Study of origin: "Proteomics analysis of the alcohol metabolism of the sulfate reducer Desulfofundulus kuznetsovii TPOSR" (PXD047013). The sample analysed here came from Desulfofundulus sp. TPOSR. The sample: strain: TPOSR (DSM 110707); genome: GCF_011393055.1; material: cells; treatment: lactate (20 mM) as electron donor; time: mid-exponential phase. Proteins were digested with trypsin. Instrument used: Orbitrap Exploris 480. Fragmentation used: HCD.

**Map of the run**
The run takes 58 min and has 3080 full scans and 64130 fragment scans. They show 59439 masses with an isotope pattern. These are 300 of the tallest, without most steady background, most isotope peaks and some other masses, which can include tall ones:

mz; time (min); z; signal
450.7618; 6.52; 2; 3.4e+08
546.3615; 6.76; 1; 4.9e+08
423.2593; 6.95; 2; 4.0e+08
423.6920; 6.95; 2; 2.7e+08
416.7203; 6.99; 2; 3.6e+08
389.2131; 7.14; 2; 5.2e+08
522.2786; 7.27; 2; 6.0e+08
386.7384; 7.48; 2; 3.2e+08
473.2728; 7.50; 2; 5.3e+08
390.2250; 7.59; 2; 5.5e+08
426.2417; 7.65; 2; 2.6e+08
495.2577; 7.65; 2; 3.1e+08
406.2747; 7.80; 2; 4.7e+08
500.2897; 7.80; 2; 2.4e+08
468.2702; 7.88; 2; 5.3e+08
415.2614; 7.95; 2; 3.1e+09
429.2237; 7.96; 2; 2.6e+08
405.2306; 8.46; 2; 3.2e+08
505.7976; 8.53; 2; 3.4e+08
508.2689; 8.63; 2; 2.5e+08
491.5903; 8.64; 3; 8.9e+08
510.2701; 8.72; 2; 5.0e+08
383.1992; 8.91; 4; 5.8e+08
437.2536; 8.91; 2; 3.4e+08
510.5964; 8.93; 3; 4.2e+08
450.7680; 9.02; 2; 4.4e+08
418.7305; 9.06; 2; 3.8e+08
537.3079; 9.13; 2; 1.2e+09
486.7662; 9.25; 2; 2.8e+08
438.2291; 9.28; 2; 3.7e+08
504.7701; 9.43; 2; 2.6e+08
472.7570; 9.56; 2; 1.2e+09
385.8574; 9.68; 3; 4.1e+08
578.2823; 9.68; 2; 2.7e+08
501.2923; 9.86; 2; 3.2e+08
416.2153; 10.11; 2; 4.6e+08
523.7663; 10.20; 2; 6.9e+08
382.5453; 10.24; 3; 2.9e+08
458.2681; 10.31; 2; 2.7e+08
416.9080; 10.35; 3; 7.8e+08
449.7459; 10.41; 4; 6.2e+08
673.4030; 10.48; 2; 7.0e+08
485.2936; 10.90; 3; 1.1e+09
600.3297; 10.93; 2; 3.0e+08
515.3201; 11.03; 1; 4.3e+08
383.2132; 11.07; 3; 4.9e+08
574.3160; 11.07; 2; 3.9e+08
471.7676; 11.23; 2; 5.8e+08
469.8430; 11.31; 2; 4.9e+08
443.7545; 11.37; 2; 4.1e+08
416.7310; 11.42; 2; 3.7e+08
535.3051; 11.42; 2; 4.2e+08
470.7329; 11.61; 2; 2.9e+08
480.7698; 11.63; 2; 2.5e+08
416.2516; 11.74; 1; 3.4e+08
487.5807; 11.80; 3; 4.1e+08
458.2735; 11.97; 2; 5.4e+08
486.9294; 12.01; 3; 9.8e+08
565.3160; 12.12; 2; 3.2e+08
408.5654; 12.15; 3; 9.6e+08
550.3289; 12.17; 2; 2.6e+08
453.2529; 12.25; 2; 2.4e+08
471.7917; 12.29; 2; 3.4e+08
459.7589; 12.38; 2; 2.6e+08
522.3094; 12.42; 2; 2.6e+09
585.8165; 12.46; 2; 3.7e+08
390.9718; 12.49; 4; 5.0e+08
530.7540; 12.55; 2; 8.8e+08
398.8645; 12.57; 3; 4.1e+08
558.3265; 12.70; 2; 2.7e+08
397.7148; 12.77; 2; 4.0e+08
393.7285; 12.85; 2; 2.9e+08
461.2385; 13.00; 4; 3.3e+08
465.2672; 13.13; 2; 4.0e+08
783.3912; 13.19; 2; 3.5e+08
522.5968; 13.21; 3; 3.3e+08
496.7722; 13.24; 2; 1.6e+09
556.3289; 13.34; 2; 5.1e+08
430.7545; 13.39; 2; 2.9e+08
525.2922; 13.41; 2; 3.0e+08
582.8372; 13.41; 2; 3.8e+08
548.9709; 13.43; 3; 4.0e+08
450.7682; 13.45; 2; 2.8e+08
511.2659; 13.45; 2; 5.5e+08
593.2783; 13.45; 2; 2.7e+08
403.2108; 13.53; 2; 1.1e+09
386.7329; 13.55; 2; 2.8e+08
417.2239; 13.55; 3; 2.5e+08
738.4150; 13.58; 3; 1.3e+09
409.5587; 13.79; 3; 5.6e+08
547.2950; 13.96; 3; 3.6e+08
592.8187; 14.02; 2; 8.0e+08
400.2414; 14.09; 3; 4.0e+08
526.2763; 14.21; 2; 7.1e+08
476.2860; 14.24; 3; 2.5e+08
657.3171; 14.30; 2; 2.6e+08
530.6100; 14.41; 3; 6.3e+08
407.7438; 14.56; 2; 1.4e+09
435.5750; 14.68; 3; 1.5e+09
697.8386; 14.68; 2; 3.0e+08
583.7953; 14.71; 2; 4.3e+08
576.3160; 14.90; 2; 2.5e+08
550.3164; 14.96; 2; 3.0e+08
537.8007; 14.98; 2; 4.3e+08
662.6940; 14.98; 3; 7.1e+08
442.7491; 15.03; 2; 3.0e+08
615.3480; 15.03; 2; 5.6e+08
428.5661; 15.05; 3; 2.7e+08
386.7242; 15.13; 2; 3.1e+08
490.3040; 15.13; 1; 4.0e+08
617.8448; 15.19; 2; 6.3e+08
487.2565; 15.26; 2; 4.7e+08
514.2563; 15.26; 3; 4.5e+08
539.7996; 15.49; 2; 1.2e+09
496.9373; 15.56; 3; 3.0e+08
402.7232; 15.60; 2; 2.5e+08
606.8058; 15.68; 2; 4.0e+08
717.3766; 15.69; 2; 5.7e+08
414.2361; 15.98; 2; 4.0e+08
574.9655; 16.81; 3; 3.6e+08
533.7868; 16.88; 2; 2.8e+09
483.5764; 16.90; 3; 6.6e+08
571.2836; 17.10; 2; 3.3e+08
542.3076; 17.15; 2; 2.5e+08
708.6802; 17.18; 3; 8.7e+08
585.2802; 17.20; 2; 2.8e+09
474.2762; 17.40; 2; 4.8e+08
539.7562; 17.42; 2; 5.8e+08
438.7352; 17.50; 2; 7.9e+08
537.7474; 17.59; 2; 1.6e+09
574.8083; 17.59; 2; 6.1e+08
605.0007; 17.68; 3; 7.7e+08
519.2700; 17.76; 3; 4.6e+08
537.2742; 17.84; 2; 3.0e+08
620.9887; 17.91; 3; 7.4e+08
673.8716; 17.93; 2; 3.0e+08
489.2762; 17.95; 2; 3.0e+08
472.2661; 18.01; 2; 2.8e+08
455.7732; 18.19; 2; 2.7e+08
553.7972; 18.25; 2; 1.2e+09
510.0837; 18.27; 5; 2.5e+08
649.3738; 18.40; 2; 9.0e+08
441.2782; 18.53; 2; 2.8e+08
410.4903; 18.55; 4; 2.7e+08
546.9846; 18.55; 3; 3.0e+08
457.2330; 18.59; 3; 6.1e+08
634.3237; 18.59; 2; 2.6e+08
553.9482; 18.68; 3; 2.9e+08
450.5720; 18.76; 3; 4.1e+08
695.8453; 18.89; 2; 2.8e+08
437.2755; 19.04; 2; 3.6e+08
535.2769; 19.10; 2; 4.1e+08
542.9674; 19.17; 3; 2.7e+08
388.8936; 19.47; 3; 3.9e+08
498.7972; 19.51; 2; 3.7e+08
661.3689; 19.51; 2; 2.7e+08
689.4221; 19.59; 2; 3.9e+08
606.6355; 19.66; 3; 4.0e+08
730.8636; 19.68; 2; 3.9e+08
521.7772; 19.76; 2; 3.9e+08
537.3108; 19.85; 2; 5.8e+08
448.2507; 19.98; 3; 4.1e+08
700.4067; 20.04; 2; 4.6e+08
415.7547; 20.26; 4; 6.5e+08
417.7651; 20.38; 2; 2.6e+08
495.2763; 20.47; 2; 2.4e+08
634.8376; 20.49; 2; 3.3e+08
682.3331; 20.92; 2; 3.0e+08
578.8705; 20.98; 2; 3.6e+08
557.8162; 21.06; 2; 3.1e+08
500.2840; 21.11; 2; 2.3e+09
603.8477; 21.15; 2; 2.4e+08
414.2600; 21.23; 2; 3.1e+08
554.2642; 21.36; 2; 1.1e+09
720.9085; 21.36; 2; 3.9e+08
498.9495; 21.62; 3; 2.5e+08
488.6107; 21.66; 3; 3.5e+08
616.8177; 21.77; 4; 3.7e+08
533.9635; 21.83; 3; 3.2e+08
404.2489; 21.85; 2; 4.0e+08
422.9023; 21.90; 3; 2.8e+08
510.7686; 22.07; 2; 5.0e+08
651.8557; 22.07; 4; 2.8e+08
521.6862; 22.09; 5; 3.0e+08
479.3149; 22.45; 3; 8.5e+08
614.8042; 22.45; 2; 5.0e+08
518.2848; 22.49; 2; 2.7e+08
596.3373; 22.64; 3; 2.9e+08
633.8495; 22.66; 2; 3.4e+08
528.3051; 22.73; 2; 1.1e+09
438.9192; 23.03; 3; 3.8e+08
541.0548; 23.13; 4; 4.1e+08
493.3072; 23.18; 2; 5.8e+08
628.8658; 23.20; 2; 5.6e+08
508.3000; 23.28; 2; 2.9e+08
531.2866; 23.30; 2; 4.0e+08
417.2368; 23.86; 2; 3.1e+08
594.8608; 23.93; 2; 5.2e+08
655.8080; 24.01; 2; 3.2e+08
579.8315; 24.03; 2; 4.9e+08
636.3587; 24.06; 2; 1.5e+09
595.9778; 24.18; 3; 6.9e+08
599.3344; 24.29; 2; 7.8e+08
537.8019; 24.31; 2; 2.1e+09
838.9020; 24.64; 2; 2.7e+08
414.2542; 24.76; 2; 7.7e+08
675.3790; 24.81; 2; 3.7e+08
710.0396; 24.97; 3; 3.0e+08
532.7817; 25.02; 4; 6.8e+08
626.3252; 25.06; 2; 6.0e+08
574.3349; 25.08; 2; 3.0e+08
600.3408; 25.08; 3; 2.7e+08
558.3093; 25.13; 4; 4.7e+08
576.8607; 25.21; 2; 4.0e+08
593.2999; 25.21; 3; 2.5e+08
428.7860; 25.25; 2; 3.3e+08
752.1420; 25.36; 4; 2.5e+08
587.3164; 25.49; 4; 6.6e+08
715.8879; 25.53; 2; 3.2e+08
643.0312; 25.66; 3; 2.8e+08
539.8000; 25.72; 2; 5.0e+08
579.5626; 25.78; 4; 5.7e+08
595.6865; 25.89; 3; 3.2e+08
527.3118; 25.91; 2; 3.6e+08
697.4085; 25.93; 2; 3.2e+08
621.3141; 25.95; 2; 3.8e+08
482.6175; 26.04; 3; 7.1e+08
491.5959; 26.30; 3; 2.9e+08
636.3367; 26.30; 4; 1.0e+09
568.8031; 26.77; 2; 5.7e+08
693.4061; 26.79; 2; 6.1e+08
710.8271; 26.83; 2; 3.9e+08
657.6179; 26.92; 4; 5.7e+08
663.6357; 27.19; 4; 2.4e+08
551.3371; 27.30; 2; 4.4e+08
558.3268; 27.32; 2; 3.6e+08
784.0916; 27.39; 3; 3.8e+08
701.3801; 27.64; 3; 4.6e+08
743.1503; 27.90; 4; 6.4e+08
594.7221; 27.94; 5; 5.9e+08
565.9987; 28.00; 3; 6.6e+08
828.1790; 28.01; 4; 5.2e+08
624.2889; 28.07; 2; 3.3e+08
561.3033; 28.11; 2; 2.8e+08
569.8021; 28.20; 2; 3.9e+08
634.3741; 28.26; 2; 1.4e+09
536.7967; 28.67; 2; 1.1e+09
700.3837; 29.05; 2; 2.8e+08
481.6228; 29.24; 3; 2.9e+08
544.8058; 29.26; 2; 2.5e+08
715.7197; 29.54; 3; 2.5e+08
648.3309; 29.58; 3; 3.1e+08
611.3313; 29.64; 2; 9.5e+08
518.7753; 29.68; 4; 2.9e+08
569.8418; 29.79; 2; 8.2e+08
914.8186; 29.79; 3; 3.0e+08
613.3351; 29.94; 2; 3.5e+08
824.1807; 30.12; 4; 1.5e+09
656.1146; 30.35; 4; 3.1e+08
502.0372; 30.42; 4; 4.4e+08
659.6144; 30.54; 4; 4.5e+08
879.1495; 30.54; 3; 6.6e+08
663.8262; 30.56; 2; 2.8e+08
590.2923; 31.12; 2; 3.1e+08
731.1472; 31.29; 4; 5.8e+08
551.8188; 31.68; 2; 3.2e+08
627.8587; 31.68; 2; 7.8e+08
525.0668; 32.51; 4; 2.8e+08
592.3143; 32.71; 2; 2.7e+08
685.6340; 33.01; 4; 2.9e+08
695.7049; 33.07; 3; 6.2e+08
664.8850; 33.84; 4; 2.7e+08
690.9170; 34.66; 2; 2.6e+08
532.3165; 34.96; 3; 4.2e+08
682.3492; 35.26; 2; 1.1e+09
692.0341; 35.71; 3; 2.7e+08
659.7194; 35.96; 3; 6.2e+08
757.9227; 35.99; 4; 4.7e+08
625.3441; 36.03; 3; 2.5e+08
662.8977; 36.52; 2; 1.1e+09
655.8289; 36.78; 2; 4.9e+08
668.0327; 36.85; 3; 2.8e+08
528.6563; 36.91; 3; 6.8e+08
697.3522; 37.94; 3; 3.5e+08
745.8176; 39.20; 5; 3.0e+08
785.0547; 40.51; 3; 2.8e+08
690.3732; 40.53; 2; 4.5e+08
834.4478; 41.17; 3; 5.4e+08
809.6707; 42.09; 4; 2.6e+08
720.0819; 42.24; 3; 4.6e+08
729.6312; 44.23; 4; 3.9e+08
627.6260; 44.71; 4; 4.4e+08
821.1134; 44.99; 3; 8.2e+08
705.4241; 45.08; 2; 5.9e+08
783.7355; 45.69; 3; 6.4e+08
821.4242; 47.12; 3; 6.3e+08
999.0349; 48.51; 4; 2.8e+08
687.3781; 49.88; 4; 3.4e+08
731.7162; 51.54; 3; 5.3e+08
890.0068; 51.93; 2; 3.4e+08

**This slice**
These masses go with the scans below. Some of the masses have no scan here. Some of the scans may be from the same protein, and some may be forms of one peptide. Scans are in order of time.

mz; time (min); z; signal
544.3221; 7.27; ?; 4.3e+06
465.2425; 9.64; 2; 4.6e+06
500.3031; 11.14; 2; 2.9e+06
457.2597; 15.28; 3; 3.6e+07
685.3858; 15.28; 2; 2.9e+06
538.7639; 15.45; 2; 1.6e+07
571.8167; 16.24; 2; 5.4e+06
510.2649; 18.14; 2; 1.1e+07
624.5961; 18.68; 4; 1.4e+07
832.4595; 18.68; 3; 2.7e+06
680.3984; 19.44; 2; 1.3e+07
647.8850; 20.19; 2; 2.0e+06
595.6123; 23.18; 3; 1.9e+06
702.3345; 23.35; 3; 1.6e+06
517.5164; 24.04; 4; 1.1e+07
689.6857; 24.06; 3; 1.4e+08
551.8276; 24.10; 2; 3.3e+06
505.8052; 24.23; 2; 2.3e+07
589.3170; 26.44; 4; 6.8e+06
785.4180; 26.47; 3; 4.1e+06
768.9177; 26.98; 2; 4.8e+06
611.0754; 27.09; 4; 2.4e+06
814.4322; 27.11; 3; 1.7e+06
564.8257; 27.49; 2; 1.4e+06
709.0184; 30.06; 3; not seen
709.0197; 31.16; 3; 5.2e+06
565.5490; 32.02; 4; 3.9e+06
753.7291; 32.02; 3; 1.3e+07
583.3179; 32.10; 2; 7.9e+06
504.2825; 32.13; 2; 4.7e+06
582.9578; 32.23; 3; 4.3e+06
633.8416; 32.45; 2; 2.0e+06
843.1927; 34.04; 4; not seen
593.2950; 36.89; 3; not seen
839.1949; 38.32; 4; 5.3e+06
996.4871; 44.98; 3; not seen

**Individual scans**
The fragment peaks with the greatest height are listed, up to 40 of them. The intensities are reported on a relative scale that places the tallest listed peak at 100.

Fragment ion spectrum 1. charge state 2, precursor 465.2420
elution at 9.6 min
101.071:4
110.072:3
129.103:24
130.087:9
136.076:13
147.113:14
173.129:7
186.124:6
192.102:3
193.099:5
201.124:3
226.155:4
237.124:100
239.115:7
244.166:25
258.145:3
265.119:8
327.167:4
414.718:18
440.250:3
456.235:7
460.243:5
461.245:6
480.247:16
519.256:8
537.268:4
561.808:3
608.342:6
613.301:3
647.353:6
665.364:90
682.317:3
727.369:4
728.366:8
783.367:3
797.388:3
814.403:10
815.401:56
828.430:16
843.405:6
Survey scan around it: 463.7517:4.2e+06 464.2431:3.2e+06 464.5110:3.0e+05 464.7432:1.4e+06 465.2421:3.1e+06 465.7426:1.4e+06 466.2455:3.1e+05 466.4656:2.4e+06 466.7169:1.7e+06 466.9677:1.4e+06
Best match: TYGKGFEK, 99%
From: Heterodisulfide reductase subunit A (SAMN02745219_00967, A0A1M6DM15, Desulfofundulus thermosubterraneus)
Annotation: y1-H2O 129.103, y1-NH3 130.087, immonium Y 136.076, y1 147.113, int(GK) 186.124, a2 237.124, y2-H2O 258.145, b2 265.119, y7++ 414.718, precursor-H2O++ 456.235, y4 480.247, y5 608.342, y6-H2O 647.353, y6 665.364, b7 783.367, y7 828.430

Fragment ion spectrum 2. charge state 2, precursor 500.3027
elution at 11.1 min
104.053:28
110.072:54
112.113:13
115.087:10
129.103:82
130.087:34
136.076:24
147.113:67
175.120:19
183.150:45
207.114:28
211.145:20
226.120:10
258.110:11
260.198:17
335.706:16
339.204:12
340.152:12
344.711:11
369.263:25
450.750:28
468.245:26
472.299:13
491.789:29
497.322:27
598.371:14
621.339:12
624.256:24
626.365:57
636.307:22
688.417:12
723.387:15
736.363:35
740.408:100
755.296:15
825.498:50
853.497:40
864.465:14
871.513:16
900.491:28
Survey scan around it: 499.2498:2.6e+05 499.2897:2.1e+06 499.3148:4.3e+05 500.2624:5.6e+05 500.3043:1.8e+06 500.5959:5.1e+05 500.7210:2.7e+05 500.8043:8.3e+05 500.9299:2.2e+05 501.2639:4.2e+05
Best match: RLVQENLK, 99%
From: Ribosome biogenesis GTPase A (SAMN02745219_02977, A0A1M6KUZ8, Desulfofundulus thermosubterraneus)
Annotation: y1-H2O 129.103, y1-NH3 130.087, y1 147.113, int(QE) 258.110, y2 260.198, b3 369.263, precursor-NH3++ 491.789, b4 497.322, a5 598.371, b5 626.365, b6-NH3 723.387, b6 740.408, a7 825.498, b7 853.497

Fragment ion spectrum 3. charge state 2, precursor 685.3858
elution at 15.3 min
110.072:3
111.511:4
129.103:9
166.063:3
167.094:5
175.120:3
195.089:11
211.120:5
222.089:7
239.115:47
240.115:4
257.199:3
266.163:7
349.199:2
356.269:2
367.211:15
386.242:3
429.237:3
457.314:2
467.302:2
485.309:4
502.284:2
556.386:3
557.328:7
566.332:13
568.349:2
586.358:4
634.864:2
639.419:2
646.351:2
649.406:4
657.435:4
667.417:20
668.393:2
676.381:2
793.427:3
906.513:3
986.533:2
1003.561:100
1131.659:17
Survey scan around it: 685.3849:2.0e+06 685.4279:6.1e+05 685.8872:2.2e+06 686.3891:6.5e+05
Best match: THKPLFQE[+14.0157]TVR, 85%
From: Heterodisulfide reductase subunit A (SAMN02745219_00967, A0A1M6DM15, Desulfofundulus thermosubterraneus)
Annotation: immonium H 110.072, y1 175.120, a2 211.120, b2 239.115, int(HK) 266.163, b3-H2O 349.199, b3 367.211, y8++ 502.284, y9-H2O++ 557.328, y9++ 566.332, y10++ 634.864, y5 646.351, precursor-H2O++ 676.381, y6 793.427, y7 906.513, y8-NH3 986.533, y8 1003.561, y9 1131.659

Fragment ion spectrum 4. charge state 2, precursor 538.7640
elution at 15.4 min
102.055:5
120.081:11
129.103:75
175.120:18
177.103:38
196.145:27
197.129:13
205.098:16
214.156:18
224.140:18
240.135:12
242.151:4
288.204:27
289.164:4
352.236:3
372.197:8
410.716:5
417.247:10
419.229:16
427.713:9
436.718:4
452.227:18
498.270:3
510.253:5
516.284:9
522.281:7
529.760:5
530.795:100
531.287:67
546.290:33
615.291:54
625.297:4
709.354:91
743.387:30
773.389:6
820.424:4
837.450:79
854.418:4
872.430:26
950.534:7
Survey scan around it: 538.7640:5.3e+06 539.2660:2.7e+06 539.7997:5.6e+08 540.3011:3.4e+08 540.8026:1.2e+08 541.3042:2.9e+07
Best match: GFEKYYNR, 99%
From: Heterodisulfide reductase subunit A (SAMN02745219_00967, A0A1M6DM15, Desulfofundulus thermosubterraneus)
Annotation: immonium E 102.055, immonium F 120.081, y1 175.120, a2 177.103, b2 205.098, y2 289.164, y5++ 372.197, y6-H2O++ 427.713, y6++ 436.718, y3 452.227, y7++ 510.253, precursor-H2O++ 529.760, y4 615.291, b5 625.297, y5 743.387, y6-H2O 854.418, y6 872.430

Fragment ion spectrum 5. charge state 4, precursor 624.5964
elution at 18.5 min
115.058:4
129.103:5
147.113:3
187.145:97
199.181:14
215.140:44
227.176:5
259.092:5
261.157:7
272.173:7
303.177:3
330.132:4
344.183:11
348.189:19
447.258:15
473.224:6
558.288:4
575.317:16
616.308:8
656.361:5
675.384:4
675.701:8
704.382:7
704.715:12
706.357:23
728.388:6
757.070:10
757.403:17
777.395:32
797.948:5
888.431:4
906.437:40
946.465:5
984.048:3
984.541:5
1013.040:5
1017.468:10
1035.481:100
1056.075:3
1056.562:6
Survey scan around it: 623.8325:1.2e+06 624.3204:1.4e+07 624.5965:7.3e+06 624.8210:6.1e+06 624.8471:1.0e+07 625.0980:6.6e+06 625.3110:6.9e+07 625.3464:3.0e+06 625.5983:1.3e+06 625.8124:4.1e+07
Best match: ILSASGPFQGHLVRPYDKKEPR, 90%
From: Heterodisulfide reductase subunit A (SAMN02745219_00967, A0A1M6DM15, Desulfofundulus thermosubterraneus)
Annotation: a2 199.181, b2 227.176, y2 272.173, b16+++ 575.317, b18+++ 656.361, y18+++ 704.382, y18+++ M+1 704.715, y20+++ 757.070, y20+++ M+1 757.403, y13++ 797.948, b18++ 984.048, b18++ M+1 984.541, y18++ 1056.075
Further peaks fit a co-eluting peptide: TLEEAMQVSNK (2+, m/z 625.31): y1 147.113, b2 215.140, y2 261.157, b3 344.183, y3 348.189, y4 447.258, b4 473.224, y6 706.357, y7 777.395, y8 906.437, y9 1035.481

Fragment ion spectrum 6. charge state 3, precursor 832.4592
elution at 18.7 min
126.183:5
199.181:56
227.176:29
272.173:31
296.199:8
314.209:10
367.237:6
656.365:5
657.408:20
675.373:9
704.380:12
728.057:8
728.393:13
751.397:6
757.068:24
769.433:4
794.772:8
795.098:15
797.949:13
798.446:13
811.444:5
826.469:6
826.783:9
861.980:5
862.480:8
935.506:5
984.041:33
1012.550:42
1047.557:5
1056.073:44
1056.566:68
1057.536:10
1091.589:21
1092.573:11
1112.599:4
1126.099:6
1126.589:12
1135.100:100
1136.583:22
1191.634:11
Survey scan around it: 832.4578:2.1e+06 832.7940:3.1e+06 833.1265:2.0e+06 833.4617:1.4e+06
The same neutral mass as scan 5, at another charge and at about the same time. Recurring here: scan 5's b2, b18++, y2, y13++, y18++ and y20+++.
Best match: ILSASGPFQGHLVRPYDKKEPR, 99%
From: Heterodisulfide reductase subunit A (SAMN02745219_00967, A0A1M6DM15, Desulfofundulus thermosubterraneus)
Annotation: a2 199.181, b2 227.176, y2 272.173, b3-H2O 296.199, b3 314.209, b4-H2O 367.237, y5 657.408, y19+++ 728.057, y19+++ M+1 728.393, y20+++ 757.068, y12++ 769.433, y13++ 797.949, y13++ M+1 798.446, precursor-H2O+++ 826.469, precursor-NH3+++ 826.783, y14++ 861.980, b16++ 862.480, y7 935.506, b18++ 984.041, y17++ 1012.550, y18-NH3++ 1047.557, y18++ 1056.073, y18++ M+1 1056.566, y19++ 1091.589, b20++ 1112.599, y20-H2O++ 1126.099, y20-NH3++ 1126.589, y20++ 1135.100, y21++ 1191.634

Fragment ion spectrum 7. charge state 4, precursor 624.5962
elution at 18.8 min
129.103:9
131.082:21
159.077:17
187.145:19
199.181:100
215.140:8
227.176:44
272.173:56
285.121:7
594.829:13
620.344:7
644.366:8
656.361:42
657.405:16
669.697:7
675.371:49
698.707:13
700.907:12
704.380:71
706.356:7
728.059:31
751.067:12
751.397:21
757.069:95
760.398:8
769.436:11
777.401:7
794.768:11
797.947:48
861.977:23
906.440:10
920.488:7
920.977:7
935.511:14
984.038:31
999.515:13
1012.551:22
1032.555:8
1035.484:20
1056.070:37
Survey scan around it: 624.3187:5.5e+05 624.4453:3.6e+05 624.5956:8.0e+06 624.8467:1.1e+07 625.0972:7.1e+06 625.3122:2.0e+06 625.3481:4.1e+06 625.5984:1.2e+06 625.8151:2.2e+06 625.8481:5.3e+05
Same neutral mass as scan 6, at another charge and at about the same time. Shared peaks include scan 6's y5, y12++, y13++, y14++, y17++, y18++, y19+++ and y20+++.
Best match: ILSASGPFQGHLVRPYDKKEPR, 99%
From: Heterodisulfide reductase subunit A (SAMN02745219_00967, A0A1M6DM15, Desulfofundulus thermosubterraneus)
Annotation: int(SA-CO) 131.082, int(SA) 159.077, a2 199.181, b2 227.176, y2 272.173, y9++ 594.829, precursor-NH3++++ 620.344, y10++ 644.366, b18+++ 656.361, y5 657.405, y17+++ 675.371, y11++ 700.907, y18+++ 704.380, y19+++ 728.059, y20+++ 757.069, y12++ 769.436, y21+++ 794.768, y13++ 797.947, y14++ 861.977, b18++ 984.038, y17++ 1012.551, y8 1032.555, y18++ 1056.070
Further peaks fit a co-eluting peptide: TLEEAMQVSNK (2+, m/z 625.31): b2 215.140, y6 706.356, y7 777.401, y8 906.440, y9 1035.484

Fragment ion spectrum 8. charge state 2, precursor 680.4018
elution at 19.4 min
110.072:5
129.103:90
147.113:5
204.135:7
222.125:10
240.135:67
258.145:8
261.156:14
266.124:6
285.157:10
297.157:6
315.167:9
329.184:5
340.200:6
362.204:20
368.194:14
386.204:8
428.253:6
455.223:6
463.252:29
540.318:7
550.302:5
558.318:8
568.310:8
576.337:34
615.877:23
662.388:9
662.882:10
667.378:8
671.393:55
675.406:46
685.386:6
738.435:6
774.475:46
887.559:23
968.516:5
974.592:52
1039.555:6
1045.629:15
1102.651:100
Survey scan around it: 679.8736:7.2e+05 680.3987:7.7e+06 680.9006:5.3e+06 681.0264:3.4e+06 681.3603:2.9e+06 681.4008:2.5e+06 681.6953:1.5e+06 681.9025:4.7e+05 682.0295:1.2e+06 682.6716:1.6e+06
Best match: EKGASLVVLTTGGK, 99%
From: Bifunctional phosphoglucose/phosphomannose isomerase (SAMN02745219_00584, A0A1M6C3N7, Desulfofundulus thermosubterraneus)
Annotation: y1-H2O 129.103, y1 147.113, y2 204.135, b2-H2O 240.135, b2 258.145, y3 261.156, b3-H2O 297.157, b3 315.167, int(GASL) 329.184, y4 362.204, b4-H2O 368.194, b4 386.204, b5-H2O 455.223, y5 463.252, b6-H2O 568.310, y6 576.337, y13++ 615.877, b7-H2O 667.378, precursor-H2O++ 671.393, y7 675.406, b7 685.386, y8 774.475, y9 887.559, y10 974.592, y11 1045.629, y12 1102.651

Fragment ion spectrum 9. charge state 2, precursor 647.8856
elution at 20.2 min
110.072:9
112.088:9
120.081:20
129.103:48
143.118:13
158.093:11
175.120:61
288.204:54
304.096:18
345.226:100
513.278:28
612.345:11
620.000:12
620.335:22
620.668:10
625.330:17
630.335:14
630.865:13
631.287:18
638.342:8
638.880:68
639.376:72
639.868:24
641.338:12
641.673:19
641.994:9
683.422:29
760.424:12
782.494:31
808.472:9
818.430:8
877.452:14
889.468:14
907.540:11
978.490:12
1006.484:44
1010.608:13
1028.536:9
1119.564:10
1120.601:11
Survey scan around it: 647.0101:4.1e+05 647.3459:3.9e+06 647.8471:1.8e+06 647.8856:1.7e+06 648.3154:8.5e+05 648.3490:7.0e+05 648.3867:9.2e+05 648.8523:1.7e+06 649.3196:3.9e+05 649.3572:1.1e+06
Best match: QRLDVPVVVNR, 99%
From: Bifunctional phosphoglucose/phosphomannose isomerase (SAMN02745219_00584, A0A1M6C3N7, Desulfofundulus thermosubterraneus)
Annotation: immonium R-NH3 112.088, y1-NH3 158.093, y1 175.120, b4 513.278, b5 612.345, precursor-H2O++ 638.880, precursor-NH3++ 639.376, y6 683.422, y7 782.494, b7 808.472, b8 907.540, y9 1010.608

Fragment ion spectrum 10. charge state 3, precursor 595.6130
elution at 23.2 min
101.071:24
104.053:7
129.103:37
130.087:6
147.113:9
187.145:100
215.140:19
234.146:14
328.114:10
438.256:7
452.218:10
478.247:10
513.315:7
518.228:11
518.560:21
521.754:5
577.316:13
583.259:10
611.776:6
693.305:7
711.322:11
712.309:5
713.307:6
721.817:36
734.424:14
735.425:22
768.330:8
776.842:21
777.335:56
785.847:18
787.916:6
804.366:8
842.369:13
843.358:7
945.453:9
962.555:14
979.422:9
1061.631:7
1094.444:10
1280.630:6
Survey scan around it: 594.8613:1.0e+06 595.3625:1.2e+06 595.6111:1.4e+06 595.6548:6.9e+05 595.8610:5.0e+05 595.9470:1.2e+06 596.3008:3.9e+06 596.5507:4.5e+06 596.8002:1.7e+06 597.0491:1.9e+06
Best match: TLQGYKDHMQMSMSK, 99%
From: Heterodisulfide reductase subunit A (SAMN02745219_00967, A0A1M6DM15, Desulfofundulus thermosubterraneus)
Annotation: immonium Q 101.071, immonium M 104.053, y1-H2O 129.103, y1-NH3 130.087, y1 147.113, a2 187.145, b2 215.140, y2 234.146, y4 452.218, y5 583.259, y10++ 611.776, y11++ 693.305, y6 711.322, y12-NH3++ 713.307, y12++ 721.817, y13-H2O++ 776.842, y13-NH3++ 777.335, y13++ 785.847, y7 842.369, y8 979.422, y9 1094.444

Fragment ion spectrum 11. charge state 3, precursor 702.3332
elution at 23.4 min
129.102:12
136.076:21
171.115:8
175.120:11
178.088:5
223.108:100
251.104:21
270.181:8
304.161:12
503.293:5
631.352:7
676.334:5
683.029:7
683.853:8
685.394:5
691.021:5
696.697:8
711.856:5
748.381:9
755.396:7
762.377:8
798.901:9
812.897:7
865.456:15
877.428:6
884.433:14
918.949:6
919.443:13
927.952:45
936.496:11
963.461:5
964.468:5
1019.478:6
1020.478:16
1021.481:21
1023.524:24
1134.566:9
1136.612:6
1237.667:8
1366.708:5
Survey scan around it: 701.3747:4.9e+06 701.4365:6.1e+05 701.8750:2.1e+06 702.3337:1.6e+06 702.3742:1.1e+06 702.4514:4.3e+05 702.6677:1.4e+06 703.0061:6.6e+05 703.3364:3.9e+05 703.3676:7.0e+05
Best match: SYSGNTEETLSAYAQAREK, 99%
From: Bifunctional phosphoglucose/phosphomannose isomerase (SAMN02745219_00584, A0A1M6C3N7, Desulfofundulus thermosubterraneus)
Annotation: y1-H2O 129.102, immonium Y 136.076, a2 223.108, b2 251.104, y4 503.293, y5 631.352, y12++ 683.853, y13++ 748.381, y14++ 798.901, y7 865.456, y16++ 884.433, y17-H2O++ 918.949, y17-NH3++ 919.443, y17++ 927.952, y8 936.496, y9 1023.524, y10 1136.612, y11 1237.667, y12 1366.708

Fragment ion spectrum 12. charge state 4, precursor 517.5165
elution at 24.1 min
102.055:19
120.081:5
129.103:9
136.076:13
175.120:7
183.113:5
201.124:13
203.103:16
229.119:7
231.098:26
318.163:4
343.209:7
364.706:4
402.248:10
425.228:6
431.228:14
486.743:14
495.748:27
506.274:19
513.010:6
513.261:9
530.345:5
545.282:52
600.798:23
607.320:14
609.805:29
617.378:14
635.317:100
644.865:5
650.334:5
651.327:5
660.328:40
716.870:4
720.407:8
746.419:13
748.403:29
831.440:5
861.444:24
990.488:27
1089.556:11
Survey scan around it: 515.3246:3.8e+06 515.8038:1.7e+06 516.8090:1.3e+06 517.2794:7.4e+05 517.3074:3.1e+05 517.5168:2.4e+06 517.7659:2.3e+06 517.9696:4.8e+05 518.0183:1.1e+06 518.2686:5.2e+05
Best match: SRIYEISEVEDESKNLR, 99%
From: Heterodisulfide reductase subunit A (SAMN02745219_00967, A0A1M6DM15, Desulfofundulus thermosubterraneus)
Annotation: immonium E 102.055, immonium Y 136.076, y1 175.120, int(IS-H2O) 183.113, int(IS) 201.124, int(EV) 229.119, y6-H2O++ 364.706, y3 402.248, b7++ 425.228, y7++ 431.228, y8-H2O++ 486.743, y8++ 495.748, precursor-H2O++++ 513.010, precursor-NH3++++ 513.261, y4 530.345, y9++ 545.282, y10-H2O++ 600.798, y10++ 609.805, y5 617.378, y6 746.419, b7-H2O 831.440, y7 861.444, y8 990.488, y9 1089.556

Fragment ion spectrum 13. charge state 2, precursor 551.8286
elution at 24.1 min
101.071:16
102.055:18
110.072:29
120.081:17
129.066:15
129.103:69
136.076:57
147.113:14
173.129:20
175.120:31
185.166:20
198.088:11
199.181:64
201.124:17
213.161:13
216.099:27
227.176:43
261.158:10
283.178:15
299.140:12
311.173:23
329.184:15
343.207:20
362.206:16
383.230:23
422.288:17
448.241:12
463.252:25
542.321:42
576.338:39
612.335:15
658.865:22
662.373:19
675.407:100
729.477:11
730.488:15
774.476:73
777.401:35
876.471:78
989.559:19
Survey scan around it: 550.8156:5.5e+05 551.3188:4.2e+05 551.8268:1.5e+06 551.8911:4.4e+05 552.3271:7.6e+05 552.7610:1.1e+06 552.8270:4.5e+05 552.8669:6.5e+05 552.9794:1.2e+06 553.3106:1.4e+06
Relative to scan 8, the neutral mass is about 257.15 Da lighter. The peaks in common include scan 8's y1, y3, y4, y5, y6, y7 and y8.
Best match: GASLVVLTTGGK, 99%
From: Bifunctional phosphoglucose/phosphomannose isomerase (SAMN02745219_00584, A0A1M6C3N7, Desulfofundulus thermosubterraneus)
Annotation: a2 101.071, b2 129.066, y1-H2O 129.103, y1 147.113, b3-H2O 198.088, b3 216.099, y3 261.158, b4-H2O 311.173, b4 329.184, y4 362.206, y5 463.252, y6 576.338, y7 675.407, y8 774.476

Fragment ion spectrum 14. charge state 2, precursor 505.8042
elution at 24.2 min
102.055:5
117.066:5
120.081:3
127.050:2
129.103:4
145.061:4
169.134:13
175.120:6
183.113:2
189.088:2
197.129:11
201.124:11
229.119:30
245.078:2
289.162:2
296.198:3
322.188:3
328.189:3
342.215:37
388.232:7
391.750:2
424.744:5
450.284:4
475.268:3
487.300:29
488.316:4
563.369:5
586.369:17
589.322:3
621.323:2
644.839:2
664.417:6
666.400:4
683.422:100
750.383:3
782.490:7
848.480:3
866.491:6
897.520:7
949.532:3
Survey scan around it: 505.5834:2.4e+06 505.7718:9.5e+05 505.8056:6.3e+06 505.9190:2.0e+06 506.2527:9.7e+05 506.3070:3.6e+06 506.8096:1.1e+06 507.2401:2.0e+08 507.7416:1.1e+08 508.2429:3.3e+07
Compared with scan 9, this peptide measures about 284.16 Da lighter. The peaks in common include that scan's y1, y6 and y7. Moved by the same mass: scan 9's b4 to 229.119 (b2 here), b5 to 328.189 (b3 here).
Best match: LDVPVVVNR, 99%
From: Bifunctional phosphoglucose/phosphomannose isomerase (SAMN02745219_00584, A0A1M6C3N7, Desulfofundulus thermosubterraneus)
Annotation: int(VP-CO) 169.134, y1 175.120, int(VP) 197.129, a2 201.124, b2 229.119, y2 289.162, int(VPV) 296.198, b3 328.189, y6++ 342.215, y3 388.232, y7++ 391.750, y4 487.300, y5 586.369, y6-NH3 666.400, y6 683.422, y7 782.490, y8 897.520

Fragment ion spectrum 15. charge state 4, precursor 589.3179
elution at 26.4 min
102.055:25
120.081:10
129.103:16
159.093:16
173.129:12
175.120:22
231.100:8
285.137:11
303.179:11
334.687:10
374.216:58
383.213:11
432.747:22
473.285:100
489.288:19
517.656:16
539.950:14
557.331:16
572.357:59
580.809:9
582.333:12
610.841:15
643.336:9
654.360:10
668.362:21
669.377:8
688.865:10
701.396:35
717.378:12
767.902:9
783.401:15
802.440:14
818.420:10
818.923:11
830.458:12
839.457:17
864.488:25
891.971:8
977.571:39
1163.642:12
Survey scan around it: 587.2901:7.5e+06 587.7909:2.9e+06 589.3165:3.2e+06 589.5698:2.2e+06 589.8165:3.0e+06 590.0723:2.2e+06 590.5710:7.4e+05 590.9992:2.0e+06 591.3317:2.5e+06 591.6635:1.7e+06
Best match: FHNRIPVIWGSSGTTEVVAQR, 99%
From: Bifunctional phosphoglucose/phosphomannose isomerase (SAMN02745219_00584, A0A1M6C3N7, Desulfofundulus thermosubterraneus)
Annotation: immonium E 102.055, immonium F 120.081, immonium W 159.093, y1 175.120, int(TE) 231.100, b2 285.137, y2 303.179, b5++ 334.687, y3 374.216, b6++ 383.213, b7++ 432.747, y4 473.285, b8++ 489.288, y5 572.357, b9++ 582.333, b10++ 610.841, b11++ 654.360, b5 668.362, b12-H2O++ 688.865, y6 701.396, b13-H2O++ 717.378, b14-H2O++ 767.902, y7 802.440, b15-H2O++ 818.420, b15-NH3++ 818.923, b7 864.488, y17-NH3++ 891.971, b8 977.571, b9 1163.642

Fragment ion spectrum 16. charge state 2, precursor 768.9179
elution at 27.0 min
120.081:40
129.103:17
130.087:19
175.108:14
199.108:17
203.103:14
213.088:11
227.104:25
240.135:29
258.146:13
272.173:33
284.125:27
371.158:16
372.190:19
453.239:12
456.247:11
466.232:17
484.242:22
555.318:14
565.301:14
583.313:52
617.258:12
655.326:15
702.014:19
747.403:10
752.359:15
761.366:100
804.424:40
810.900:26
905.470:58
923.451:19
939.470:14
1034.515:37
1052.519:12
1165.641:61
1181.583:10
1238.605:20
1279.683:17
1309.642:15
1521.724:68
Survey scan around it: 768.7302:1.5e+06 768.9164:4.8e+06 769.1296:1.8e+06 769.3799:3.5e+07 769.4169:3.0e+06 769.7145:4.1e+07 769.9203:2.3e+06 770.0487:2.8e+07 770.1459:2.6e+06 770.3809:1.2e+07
Best match: EKNPSANVFVLYR, 60%
From: Heterodisulfide reductase subunit A (SAMN02745219_00967, A0A1M6DM15, Desulfofundulus thermosubterraneus), if the peptide is right
Annotation: immonium F 120.081, b2-H2O 240.135, b2 258.146, b3 372.190, y10 1165.641, y11 1279.683

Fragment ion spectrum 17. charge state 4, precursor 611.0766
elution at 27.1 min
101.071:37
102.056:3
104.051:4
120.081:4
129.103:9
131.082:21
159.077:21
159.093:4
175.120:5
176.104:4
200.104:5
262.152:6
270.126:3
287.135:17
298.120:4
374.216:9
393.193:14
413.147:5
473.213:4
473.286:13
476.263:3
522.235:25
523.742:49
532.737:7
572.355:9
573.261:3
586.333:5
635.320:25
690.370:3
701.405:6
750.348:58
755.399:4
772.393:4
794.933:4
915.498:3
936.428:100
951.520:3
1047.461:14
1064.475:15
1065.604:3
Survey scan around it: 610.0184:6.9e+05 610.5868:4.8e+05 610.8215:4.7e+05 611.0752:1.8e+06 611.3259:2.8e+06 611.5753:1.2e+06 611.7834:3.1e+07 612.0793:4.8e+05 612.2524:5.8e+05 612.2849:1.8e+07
Against scan 15, this peptide measures about 87.03 Da heavier. Recurring here: scan 15's y1, y3, y4 and y5. Shifted by that mass, divided by the ion's charge: that scan's b5 to 755.399 (b6 here), b7 to 951.520 (b8 here), b7++ to 476.263 (b8++ here).
Best match: SFHNRIPVIWGSSGTTEVVAQR, 90%
From: Bifunctional phosphoglucose/phosphomannose isomerase (SAMN02745219_00584, A0A1M6C3N7, Desulfofundulus thermosubterraneus)
Annotation: immonium Q 101.071, immonium E 102.056, immonium F 120.081, immonium W 159.093, y1 175.120, y3 374.216, y4 473.286, b8++ 476.263, y5 572.355, b6 755.399, b8 951.520

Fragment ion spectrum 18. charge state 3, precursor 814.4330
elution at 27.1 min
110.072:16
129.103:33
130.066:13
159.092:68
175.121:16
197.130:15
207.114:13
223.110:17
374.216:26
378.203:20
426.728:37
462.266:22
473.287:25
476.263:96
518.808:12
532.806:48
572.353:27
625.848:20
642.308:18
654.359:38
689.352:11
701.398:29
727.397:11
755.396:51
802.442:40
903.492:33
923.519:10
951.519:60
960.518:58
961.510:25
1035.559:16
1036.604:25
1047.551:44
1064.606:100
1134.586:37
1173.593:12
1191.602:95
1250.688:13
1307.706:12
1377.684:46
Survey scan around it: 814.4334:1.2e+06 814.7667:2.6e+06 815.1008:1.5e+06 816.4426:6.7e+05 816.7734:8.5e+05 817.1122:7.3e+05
The same neutral mass as scan 17, at another charge and at about the same time. The peaks in common include that scan's b6, b8, b8++, y1, y3, y4 and y5.
Best match: SFHNRIPVIWGSSGTTEVVAQR, 99%
From: Bifunctional phosphoglucose/phosphomannose isomerase (SAMN02745219_00584, A0A1M6C3N7, Desulfofundulus thermosubterraneus)
Annotation: immonium H 110.072, immonium W 159.092, y1 175.121, int(PV) 197.130, a2 207.114, y3 374.216, b6++ 378.203, b7++ 426.728, y4 473.287, b8++ 476.263, b9++ 532.806, y5 572.353, b10++ 625.848, b5 642.308, b11++ 654.359, y13++ 689.352, y6 701.398, b6 755.396, y7 802.442, y8 903.492, a8 923.519, b8 951.519, y9 960.518, y19++ 1035.559, a9 1036.604, y10 1047.551, b9 1064.606, y11 1134.586, y12-H2O 1173.593, y12 1191.602, b10 1250.688, b11 1307.706, y13 1377.684

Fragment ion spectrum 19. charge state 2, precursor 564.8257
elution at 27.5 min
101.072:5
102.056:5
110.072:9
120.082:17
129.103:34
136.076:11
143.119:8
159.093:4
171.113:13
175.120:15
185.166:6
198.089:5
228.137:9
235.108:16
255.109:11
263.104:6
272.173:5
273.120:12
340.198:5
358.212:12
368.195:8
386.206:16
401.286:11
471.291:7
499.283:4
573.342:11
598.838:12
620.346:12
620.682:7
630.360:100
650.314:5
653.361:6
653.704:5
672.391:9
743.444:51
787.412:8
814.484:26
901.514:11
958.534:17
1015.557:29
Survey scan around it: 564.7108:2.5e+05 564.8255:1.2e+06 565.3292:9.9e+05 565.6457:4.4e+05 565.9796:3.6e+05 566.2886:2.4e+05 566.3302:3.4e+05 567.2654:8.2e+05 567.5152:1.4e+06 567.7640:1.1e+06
Best match: LGGSAIGGDLLR, 99%
From: Bifunctional phosphoglucose/phosphomannose isomerase (SAMN02745219_00584, A0A1M6C3N7, Desulfofundulus thermosubterraneus)
Annotation: a2 143.119, b2 171.113, y1 175.120, b3 228.137, int(GGSA) 273.120, a5 358.212, b5-H2O 368.195, b5 386.206, y3 401.286, y5 573.342, y6 630.360, y7 743.444, y8 814.484, y9 901.514, y10 958.534, y11 1015.557

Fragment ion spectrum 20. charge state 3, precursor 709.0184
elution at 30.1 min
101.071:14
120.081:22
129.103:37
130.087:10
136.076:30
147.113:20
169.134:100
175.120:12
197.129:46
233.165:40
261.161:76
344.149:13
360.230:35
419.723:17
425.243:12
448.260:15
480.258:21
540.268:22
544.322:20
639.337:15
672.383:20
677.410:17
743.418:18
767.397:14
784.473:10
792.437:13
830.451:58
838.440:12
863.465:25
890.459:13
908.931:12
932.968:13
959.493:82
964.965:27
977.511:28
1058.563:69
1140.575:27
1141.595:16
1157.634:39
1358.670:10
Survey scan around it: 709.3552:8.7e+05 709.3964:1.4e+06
Best match: no confident match

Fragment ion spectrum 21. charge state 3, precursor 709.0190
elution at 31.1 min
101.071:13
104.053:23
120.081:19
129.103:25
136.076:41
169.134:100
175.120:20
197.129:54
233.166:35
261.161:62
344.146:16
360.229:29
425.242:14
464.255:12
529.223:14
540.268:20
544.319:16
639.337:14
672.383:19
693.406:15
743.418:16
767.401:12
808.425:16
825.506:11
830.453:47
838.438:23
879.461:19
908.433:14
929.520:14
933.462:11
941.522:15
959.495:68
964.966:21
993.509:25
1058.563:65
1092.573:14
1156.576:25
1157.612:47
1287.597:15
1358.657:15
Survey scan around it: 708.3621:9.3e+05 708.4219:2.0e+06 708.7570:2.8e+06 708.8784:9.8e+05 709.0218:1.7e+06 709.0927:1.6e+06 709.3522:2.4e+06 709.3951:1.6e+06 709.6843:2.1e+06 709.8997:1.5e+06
Best match: unassigned

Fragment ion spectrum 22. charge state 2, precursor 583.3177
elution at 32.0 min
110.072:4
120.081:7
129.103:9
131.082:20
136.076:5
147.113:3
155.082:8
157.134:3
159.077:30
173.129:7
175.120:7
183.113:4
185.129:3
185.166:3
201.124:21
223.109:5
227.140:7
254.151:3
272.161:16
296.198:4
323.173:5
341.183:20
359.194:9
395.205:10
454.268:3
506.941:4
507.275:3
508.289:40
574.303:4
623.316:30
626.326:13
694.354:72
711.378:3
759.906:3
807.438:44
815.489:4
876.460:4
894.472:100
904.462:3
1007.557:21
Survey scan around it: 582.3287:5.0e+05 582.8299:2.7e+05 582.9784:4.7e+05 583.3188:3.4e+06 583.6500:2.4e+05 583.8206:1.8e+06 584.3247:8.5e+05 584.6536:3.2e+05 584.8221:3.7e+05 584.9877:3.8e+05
Best match: SALSLADLGYR, 99%
From: Heterodisulfide reductase subunit A (SAMN02745219_00967, A0A1M6DM15, Desulfofundulus thermosubterraneus)
Annotation: a2 131.082, immonium Y 136.076, int(AL-CO) 157.134, b2 159.077, int(LS-CO) 173.129, y1 175.120, int(LS-H2O) 183.113, int(AL) 185.129, int(LS) 201.124, b3-H2O 254.151, b3 272.161, b4-H2O 341.183, b4 359.194, y3 395.205, b5-H2O 454.268, y4 508.289, y5 623.316, y6 694.354, y7 807.438, y8-H2O 876.460, y8 894.472, y9 1007.557

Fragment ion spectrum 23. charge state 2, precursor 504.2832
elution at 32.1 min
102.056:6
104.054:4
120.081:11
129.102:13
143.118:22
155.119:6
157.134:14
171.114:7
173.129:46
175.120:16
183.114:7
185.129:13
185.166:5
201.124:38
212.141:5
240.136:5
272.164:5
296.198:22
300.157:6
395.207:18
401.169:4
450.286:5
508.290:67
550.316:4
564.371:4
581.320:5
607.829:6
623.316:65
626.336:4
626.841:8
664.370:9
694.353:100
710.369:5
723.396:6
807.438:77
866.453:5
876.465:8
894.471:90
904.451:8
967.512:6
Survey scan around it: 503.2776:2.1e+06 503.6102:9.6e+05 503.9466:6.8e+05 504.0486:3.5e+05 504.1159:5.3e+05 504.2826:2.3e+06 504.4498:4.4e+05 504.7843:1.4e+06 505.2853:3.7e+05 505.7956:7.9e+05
Relative to scan 22, the neutral mass is about 158.07 Da lighter. The peaks in common include scan 22's y1, y3, y4, y5, y6, y7 and y8. Shifted by that mass: that scan's b4 to 201.124 (b2 here).
Best match: LSLADLGYR, 99%
From: Heterodisulfide reductase subunit A (SAMN02745219_00967, A0A1M6DM15, Desulfofundulus thermosubterraneus)
Annotation: int(LG-CO) 143.118, int(LA-CO) 157.134, int(LG) 171.114, a2 173.129, y1 175.120, b2-H2O 183.114, int(LA) 185.129, b2 201.124, int(SLA) 272.164, b3-H2O 296.198, int(LAD) 300.157, y3 395.207, y4 508.290, y5 623.316, y6 694.353, y7 807.438, y8-H2O 876.465, y8 894.471

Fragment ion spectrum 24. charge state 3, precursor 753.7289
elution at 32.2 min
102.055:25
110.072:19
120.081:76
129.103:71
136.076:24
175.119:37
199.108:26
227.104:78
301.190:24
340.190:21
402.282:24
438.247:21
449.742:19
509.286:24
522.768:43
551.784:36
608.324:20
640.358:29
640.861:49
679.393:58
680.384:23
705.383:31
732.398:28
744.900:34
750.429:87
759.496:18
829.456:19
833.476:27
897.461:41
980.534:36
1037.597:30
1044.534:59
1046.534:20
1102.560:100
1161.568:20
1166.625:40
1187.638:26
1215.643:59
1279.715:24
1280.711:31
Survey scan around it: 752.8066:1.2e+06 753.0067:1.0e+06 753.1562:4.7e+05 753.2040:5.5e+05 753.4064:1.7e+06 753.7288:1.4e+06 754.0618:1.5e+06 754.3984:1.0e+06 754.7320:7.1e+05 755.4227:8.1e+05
Best match: LRPVDFTSEGIFM[+15.9949]AGLAHGPK, 90%
From: Heterodisulfide reductase subunit A (SAMN02745219_00967, A0A1M6DM15, Desulfofundulus thermosubterraneus)
Annotation: immonium E 102.055, immonium H 110.072, immonium F 120.081, y1-H2O 129.103, b3-H2O++ 175.119, y3 301.190, y4 438.247, b8-H2O++ 449.742, y5 509.286, y10++ 522.768, b10++ 551.784, b11++ 608.324, y7 679.393, precursor-CH4SO+++ 732.398, y8 750.429, b7 829.456, y9 897.461, y10-CH4SO 980.534, y10 1044.534, b10 1102.560, b11 1215.643

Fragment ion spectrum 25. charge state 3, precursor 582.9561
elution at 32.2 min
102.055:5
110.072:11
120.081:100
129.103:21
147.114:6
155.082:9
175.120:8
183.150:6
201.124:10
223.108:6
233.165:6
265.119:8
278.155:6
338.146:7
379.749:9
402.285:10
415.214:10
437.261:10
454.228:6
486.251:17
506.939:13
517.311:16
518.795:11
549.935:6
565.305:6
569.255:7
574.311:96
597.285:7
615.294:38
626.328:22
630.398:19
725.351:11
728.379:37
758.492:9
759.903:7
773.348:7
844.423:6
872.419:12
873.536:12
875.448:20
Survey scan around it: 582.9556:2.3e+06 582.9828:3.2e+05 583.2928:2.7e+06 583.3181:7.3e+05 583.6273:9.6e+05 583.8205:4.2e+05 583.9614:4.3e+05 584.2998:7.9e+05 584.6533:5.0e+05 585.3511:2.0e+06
Best match: VPLNEDGFFLEAHMK, 99%
From: Heterodisulfide reductase subunit A (SAMN02745219_00967, A0A1M6DM15, Desulfofundulus thermosubterraneus)
Annotation: immonium E 102.055, immonium H 110.072, immonium F 120.081, y1-H2O 129.103, y1 147.114, y2 278.155, int(EAH) 338.146, y3 415.214, y4 486.251, y14+++ 549.935, int(PLNED) 569.255, y5-H2O 597.285, y5 615.294, b7 725.351, y6 728.379, a8 844.423, b8 872.419, y7 875.448

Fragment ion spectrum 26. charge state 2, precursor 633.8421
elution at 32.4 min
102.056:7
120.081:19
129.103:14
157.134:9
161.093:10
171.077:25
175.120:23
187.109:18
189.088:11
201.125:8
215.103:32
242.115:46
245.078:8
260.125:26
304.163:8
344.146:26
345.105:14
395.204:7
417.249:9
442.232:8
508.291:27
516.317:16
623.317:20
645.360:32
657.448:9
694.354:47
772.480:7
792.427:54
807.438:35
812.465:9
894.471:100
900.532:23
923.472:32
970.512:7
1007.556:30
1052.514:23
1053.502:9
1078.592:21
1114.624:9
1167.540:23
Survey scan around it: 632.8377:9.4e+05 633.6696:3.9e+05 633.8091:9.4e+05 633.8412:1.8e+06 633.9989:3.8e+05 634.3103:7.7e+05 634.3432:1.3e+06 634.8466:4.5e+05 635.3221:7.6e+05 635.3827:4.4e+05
Relative to scan 22, the neutral mass is about 101.05 Da heavier. Shared peaks include scan 22's y1, y3, y4, y5, y6, y7, y8 and y9. Moved by the same mass: scan 22's b2 to 260.125 (b3 here).
Best match: TSALSLADLGYR, 99%
From: Heterodisulfide reductase subunit A (SAMN02745219_00967, A0A1M6DM15, Desulfofundulus thermosubterraneus)
Annotation: a2 161.093, b2-H2O 171.077, y1 175.120, b2 189.088, int(LS) 201.125, b3-H2O 242.115, b3 260.125, y3 395.204, b5-H2O 442.232, y4 508.291, y5 623.317, y6 694.354, y7 807.438, y8 894.471, y9 1007.556, y10 1078.592

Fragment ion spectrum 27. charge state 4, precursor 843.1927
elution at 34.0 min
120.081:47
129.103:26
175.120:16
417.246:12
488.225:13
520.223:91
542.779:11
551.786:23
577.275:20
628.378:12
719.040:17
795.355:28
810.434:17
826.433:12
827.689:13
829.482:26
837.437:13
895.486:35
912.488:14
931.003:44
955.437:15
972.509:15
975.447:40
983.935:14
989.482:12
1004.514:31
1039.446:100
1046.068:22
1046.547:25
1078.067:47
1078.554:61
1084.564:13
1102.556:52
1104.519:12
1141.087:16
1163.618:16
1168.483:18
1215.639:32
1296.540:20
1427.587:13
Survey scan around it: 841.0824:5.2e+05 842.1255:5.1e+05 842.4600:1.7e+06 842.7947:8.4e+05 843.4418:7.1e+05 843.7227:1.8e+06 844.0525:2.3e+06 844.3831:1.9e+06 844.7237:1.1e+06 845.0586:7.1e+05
Against scan 24, this peptide measures about 1110.58 Da heavier. Recurring here: scan 24's b10, b10++ and b11. Moved by the same mass, divided by the ion's charge: scan 24's y10++ to 1078.067 (y20++ here).
Best match: LRPVDFTSEGIFM[+15.9949]AGLAHGPKNLEENIAQAK, 60%
From: Heterodisulfide reductase subunit A (SAMN02745219_00967, A0A1M6DM15, Desulfofundulus thermosubterraneus), if the peptide is right
Annotation: immonium F 120.081, y1-H2O 129.103, b3-H2O++ 175.120, y4 417.246, b10-H2O++ 542.779, b10++ 551.786, y20+++ 719.040, y15++ 810.434, y17++ 895.486, y18++ 931.003, y19++ 1004.514, y20++ 1078.067, b10 1102.556, b11 1215.639
Further peaks fit a co-eluting peptide: AFTATAGPGNTLMQEPM[+15.9949]SMAEAMR (3+, m/z 843.72): y5 577.275, y7 795.355, y9 1039.446, y10 1168.483, y11 1296.540, y12 1427.587

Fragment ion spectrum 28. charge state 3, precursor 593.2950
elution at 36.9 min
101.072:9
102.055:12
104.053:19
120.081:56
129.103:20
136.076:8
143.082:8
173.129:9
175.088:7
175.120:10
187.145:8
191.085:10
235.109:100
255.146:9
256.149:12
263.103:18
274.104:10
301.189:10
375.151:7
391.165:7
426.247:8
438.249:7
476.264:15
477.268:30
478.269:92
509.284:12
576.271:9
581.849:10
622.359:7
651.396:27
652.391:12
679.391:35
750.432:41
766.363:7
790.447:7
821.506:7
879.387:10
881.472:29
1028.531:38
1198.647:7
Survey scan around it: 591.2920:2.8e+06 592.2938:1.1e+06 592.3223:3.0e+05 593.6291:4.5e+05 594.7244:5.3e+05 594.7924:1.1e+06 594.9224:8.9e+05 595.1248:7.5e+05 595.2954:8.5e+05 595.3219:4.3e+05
Against scan 24, this peptide measures about 481.30 Da lighter. Shared peaks include scan 24's y3, y4, y5, y7 and y8.
Best match: DFTSEGIFMAGLAHGPK, 99%
From: Heterodisulfide reductase subunit A (SAMN02745219_00967, A0A1M6DM15, Desulfofundulus thermosubterraneus)
Annotation: immonium E 102.055, immonium M 104.053, immonium F 120.081, y1-H2O 129.103, a2 235.109, y5++ 255.146, b2 263.103, int(SEG) 274.104, y3 301.189, int(TSEG) 375.151, y4 438.249, y5 509.284, y7 679.391, y8 750.432, b8-H2O 879.387, y9 881.472, y10 1028.531, y12 1198.647

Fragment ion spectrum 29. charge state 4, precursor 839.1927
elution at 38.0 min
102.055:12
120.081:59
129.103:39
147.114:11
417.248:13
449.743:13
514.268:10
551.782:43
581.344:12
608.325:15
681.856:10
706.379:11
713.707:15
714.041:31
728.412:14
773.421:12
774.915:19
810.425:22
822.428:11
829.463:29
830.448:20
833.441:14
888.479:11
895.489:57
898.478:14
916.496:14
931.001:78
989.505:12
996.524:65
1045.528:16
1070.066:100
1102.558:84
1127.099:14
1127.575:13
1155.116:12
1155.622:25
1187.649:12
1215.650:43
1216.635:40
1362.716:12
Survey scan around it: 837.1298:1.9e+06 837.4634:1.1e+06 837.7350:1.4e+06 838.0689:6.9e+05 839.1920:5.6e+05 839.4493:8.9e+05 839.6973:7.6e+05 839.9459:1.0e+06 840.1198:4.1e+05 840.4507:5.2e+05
Relative to scan 24, this peptide measures about 1094.58 Da heavier. Shared peaks include scan 24's b7, b10, b10++, b11 and b11++. Shifted by that mass, divided by the ion's charge: that scan's y10++ to 1070.066 (y20++ here).
Best match: LRPVDFTSEGIFMAGLAHGPKNLEENIAQAK, 99%
From: Heterodisulfide reductase subunit A (SAMN02745219_00967, A0A1M6DM15, Desulfofundulus thermosubterraneus)
Annotation: immonium E 102.055, immonium F 120.081, y1-H2O 129.103, y1 147.114, y4 417.248, b8-H2O++ 449.743, b9-H2O++ 514.268, b10++ 551.782, b5 581.344, b11++ 608.325, b12++ 681.856, y13++ 706.379, y20+++ 713.707, y20+++ M+1 714.041, b6 728.412, y7 773.421, y14++ 774.915, y15++ 810.425, b7 829.463, y17++ 895.489, b8-H2O 898.478, b8 916.496, y18++ 931.001, y19++ 996.524, b9 1045.528, y20++ 1070.066, b10 1102.558, y22++ 1155.116, y22++ M+1 1155.622, a11 1187.649, b11 1215.650, b12 1362.716

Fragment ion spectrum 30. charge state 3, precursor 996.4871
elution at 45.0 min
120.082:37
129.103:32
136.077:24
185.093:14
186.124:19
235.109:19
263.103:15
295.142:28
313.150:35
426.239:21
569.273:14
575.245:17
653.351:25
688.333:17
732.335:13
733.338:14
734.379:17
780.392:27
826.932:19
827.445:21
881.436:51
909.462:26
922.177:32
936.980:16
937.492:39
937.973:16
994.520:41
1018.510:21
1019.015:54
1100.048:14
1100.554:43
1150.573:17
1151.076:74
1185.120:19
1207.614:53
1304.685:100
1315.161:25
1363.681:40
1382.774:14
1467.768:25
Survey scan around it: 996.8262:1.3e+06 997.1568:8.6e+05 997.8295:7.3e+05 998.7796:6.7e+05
Best match: FDPSQLTYYGYGKYPNVLTSLEFER, 99%
From: Heterodisulfide reductase subunit A (SAMN02745219_00967, A0A1M6DM15, Desulfofundulus thermosubterraneus)
Annotation: immonium F 120.082, immonium Y 136.077, int(PS) 185.093, int(GK) 186.124, a2 235.109, b2 263.103, int(PSQ-H2O) 295.142, int(PSQ) 313.150, b5 575.245, b6 688.333, y12++ 734.379, y6 780.392, y14++ 826.932, y7 881.436, y16++ 936.980, y8 994.520, y17++ 1018.510, y18++ 1100.048, y19++ 1150.573, y10 1207.614, y11 1304.685, y12 1467.768

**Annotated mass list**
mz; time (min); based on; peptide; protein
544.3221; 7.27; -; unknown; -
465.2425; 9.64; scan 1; TYGKGFEK; Heterodisulfide reductase subunit A (A0A1M6DM15)
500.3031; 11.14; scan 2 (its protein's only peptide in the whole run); RLVQENLK; Ribosome biogenesis GTPase A (A0A1M6KUZ8) (rests on one peptide)
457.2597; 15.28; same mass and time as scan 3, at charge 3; THKPLFQE[+14.0157]TVR; Heterodisulfide reductase subunit A (A0A1M6DM15)
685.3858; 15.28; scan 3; THKPLFQE[+14.0157]TVR; Heterodisulfide reductase subunit A (A0A1M6DM15)
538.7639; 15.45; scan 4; GFEKYYNR; Heterodisulfide reductase subunit A (A0A1M6DM15)
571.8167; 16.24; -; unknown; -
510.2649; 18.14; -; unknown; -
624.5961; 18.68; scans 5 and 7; ILSASGPFQGHLVRPYDKKEPR; Heterodisulfide reductase subunit A (A0A1M6DM15)
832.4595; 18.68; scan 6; ILSASGPFQGHLVRPYDKKEPR; Heterodisulfide reductase subunit A (A0A1M6DM15)
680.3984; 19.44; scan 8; EKGASLVVLTTGGK; Bifunctional phosphoglucose/phosphomannose isomerase (A0A1M6C3N7)
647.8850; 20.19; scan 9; QRLDVPVVVNR; Bifunctional phosphoglucose/phosphomannose isomerase (A0A1M6C3N7)
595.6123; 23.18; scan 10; TLQGYKDHMQMSMSK; Heterodisulfide reductase subunit A (A0A1M6DM15)
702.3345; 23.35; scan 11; SYSGNTEETLSAYAQAREK; Bifunctional phosphoglucose/phosphomannose isomerase (A0A1M6C3N7)
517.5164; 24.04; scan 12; SRIYEISEVEDESKNLR; Heterodisulfide reductase subunit A (A0A1M6DM15)
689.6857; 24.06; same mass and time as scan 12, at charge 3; SRIYEISEVEDESKNLR; Heterodisulfide reductase subunit A (A0A1M6DM15)
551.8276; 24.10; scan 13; GASLVVLTTGGK; Bifunctional phosphoglucose/phosphomannose isomerase (A0A1M6C3N7)
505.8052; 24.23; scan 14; LDVPVVVNR; Bifunctional phosphoglucose/phosphomannose isomerase (A0A1M6C3N7)
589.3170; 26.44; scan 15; FHNRIPVIWGSSGTTEVVAQR; Bifunctional phosphoglucose/phosphomannose isomerase (A0A1M6C3N7)
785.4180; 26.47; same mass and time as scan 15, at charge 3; FHNRIPVIWGSSGTTEVVAQR; Bifunctional phosphoglucose/phosphomannose isomerase (A0A1M6C3N7)
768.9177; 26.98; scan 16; EKNPSANVFVLYR (uncertain); Heterodisulfide reductase subunit A (A0A1M6DM15), if the peptide is right
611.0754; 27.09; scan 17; SFHNRIPVIWGSSGTTEVVAQR; Bifunctional phosphoglucose/phosphomannose isomerase (A0A1M6C3N7)
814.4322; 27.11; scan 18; SFHNRIPVIWGSSGTTEVVAQR; Bifunctional phosphoglucose/phosphomannose isomerase (A0A1M6C3N7)
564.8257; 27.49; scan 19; LGGSAIGGDLLR; Bifunctional phosphoglucose/phosphomannose isomerase (A0A1M6C3N7)
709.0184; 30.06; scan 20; unknown; -
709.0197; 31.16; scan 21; unknown; -
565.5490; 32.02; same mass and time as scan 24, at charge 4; LRPVDFTSEGIFM[+15.9949]AGLAHGPK; Heterodisulfide reductase subunit A (A0A1M6DM15)
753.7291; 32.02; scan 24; LRPVDFTSEGIFM[+15.9949]AGLAHGPK; Heterodisulfide reductase subunit A (A0A1M6DM15)
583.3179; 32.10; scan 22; SALSLADLGYR; Heterodisulfide reductase subunit A (A0A1M6DM15)
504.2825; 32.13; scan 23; LSLADLGYR; Heterodisulfide reductase subunit A (A0A1M6DM15)
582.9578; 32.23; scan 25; VPLNEDGFFLEAHMK; Heterodisulfide reductase subunit A (A0A1M6DM15)
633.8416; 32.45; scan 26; TSALSLADLGYR; Heterodisulfide reductase subunit A (A0A1M6DM15)
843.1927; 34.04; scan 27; LRPVDFTSEGIFM[+15.9949]AGLAHGPKNLEENIAQAK (uncertain); Heterodisulfide reductase subunit A (A0A1M6DM15), if the peptide is right
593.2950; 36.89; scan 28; DFTSEGIFMAGLAHGPK; Heterodisulfide reductase subunit A (A0A1M6DM15)
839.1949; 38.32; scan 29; LRPVDFTSEGIFMAGLAHGPKNLEENIAQAK; Heterodisulfide reductase subunit A (A0A1M6DM15)
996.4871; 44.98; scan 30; FDPSQLTYYGYGKYPNVLTSLEFER; Heterodisulfide reductase subunit A (A0A1M6DM15)

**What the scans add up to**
- Scans 1, 3, 4, 5, 6, 7, 10, 12, 22, 23, 24, 25, 26, 28, 29 and 30: 14 peptides of Heterodisulfide reductase subunit A (SAMN02745219_00967, A0A1M6DM15, Desulfofundulus thermosubterraneus). These scans cover residues 186-232, 286-297, 309-325, 512-522, 594-605, 852-897 and 971-985 of its 991 residues. Scans 16 and 27 may belong here too.
- Scans 8, 9, 11, 13, 14, 15, 17, 18 and 19: 8 peptides of Bifunctional phosphoglucose/phosphomannose isomerase (SAMN02745219_00584, A0A1M6C3N7, Desulfofundulus thermosubterraneus). These scans cover residues 55-66, 71-81, 99-129 and 209-230 of its 353 residues.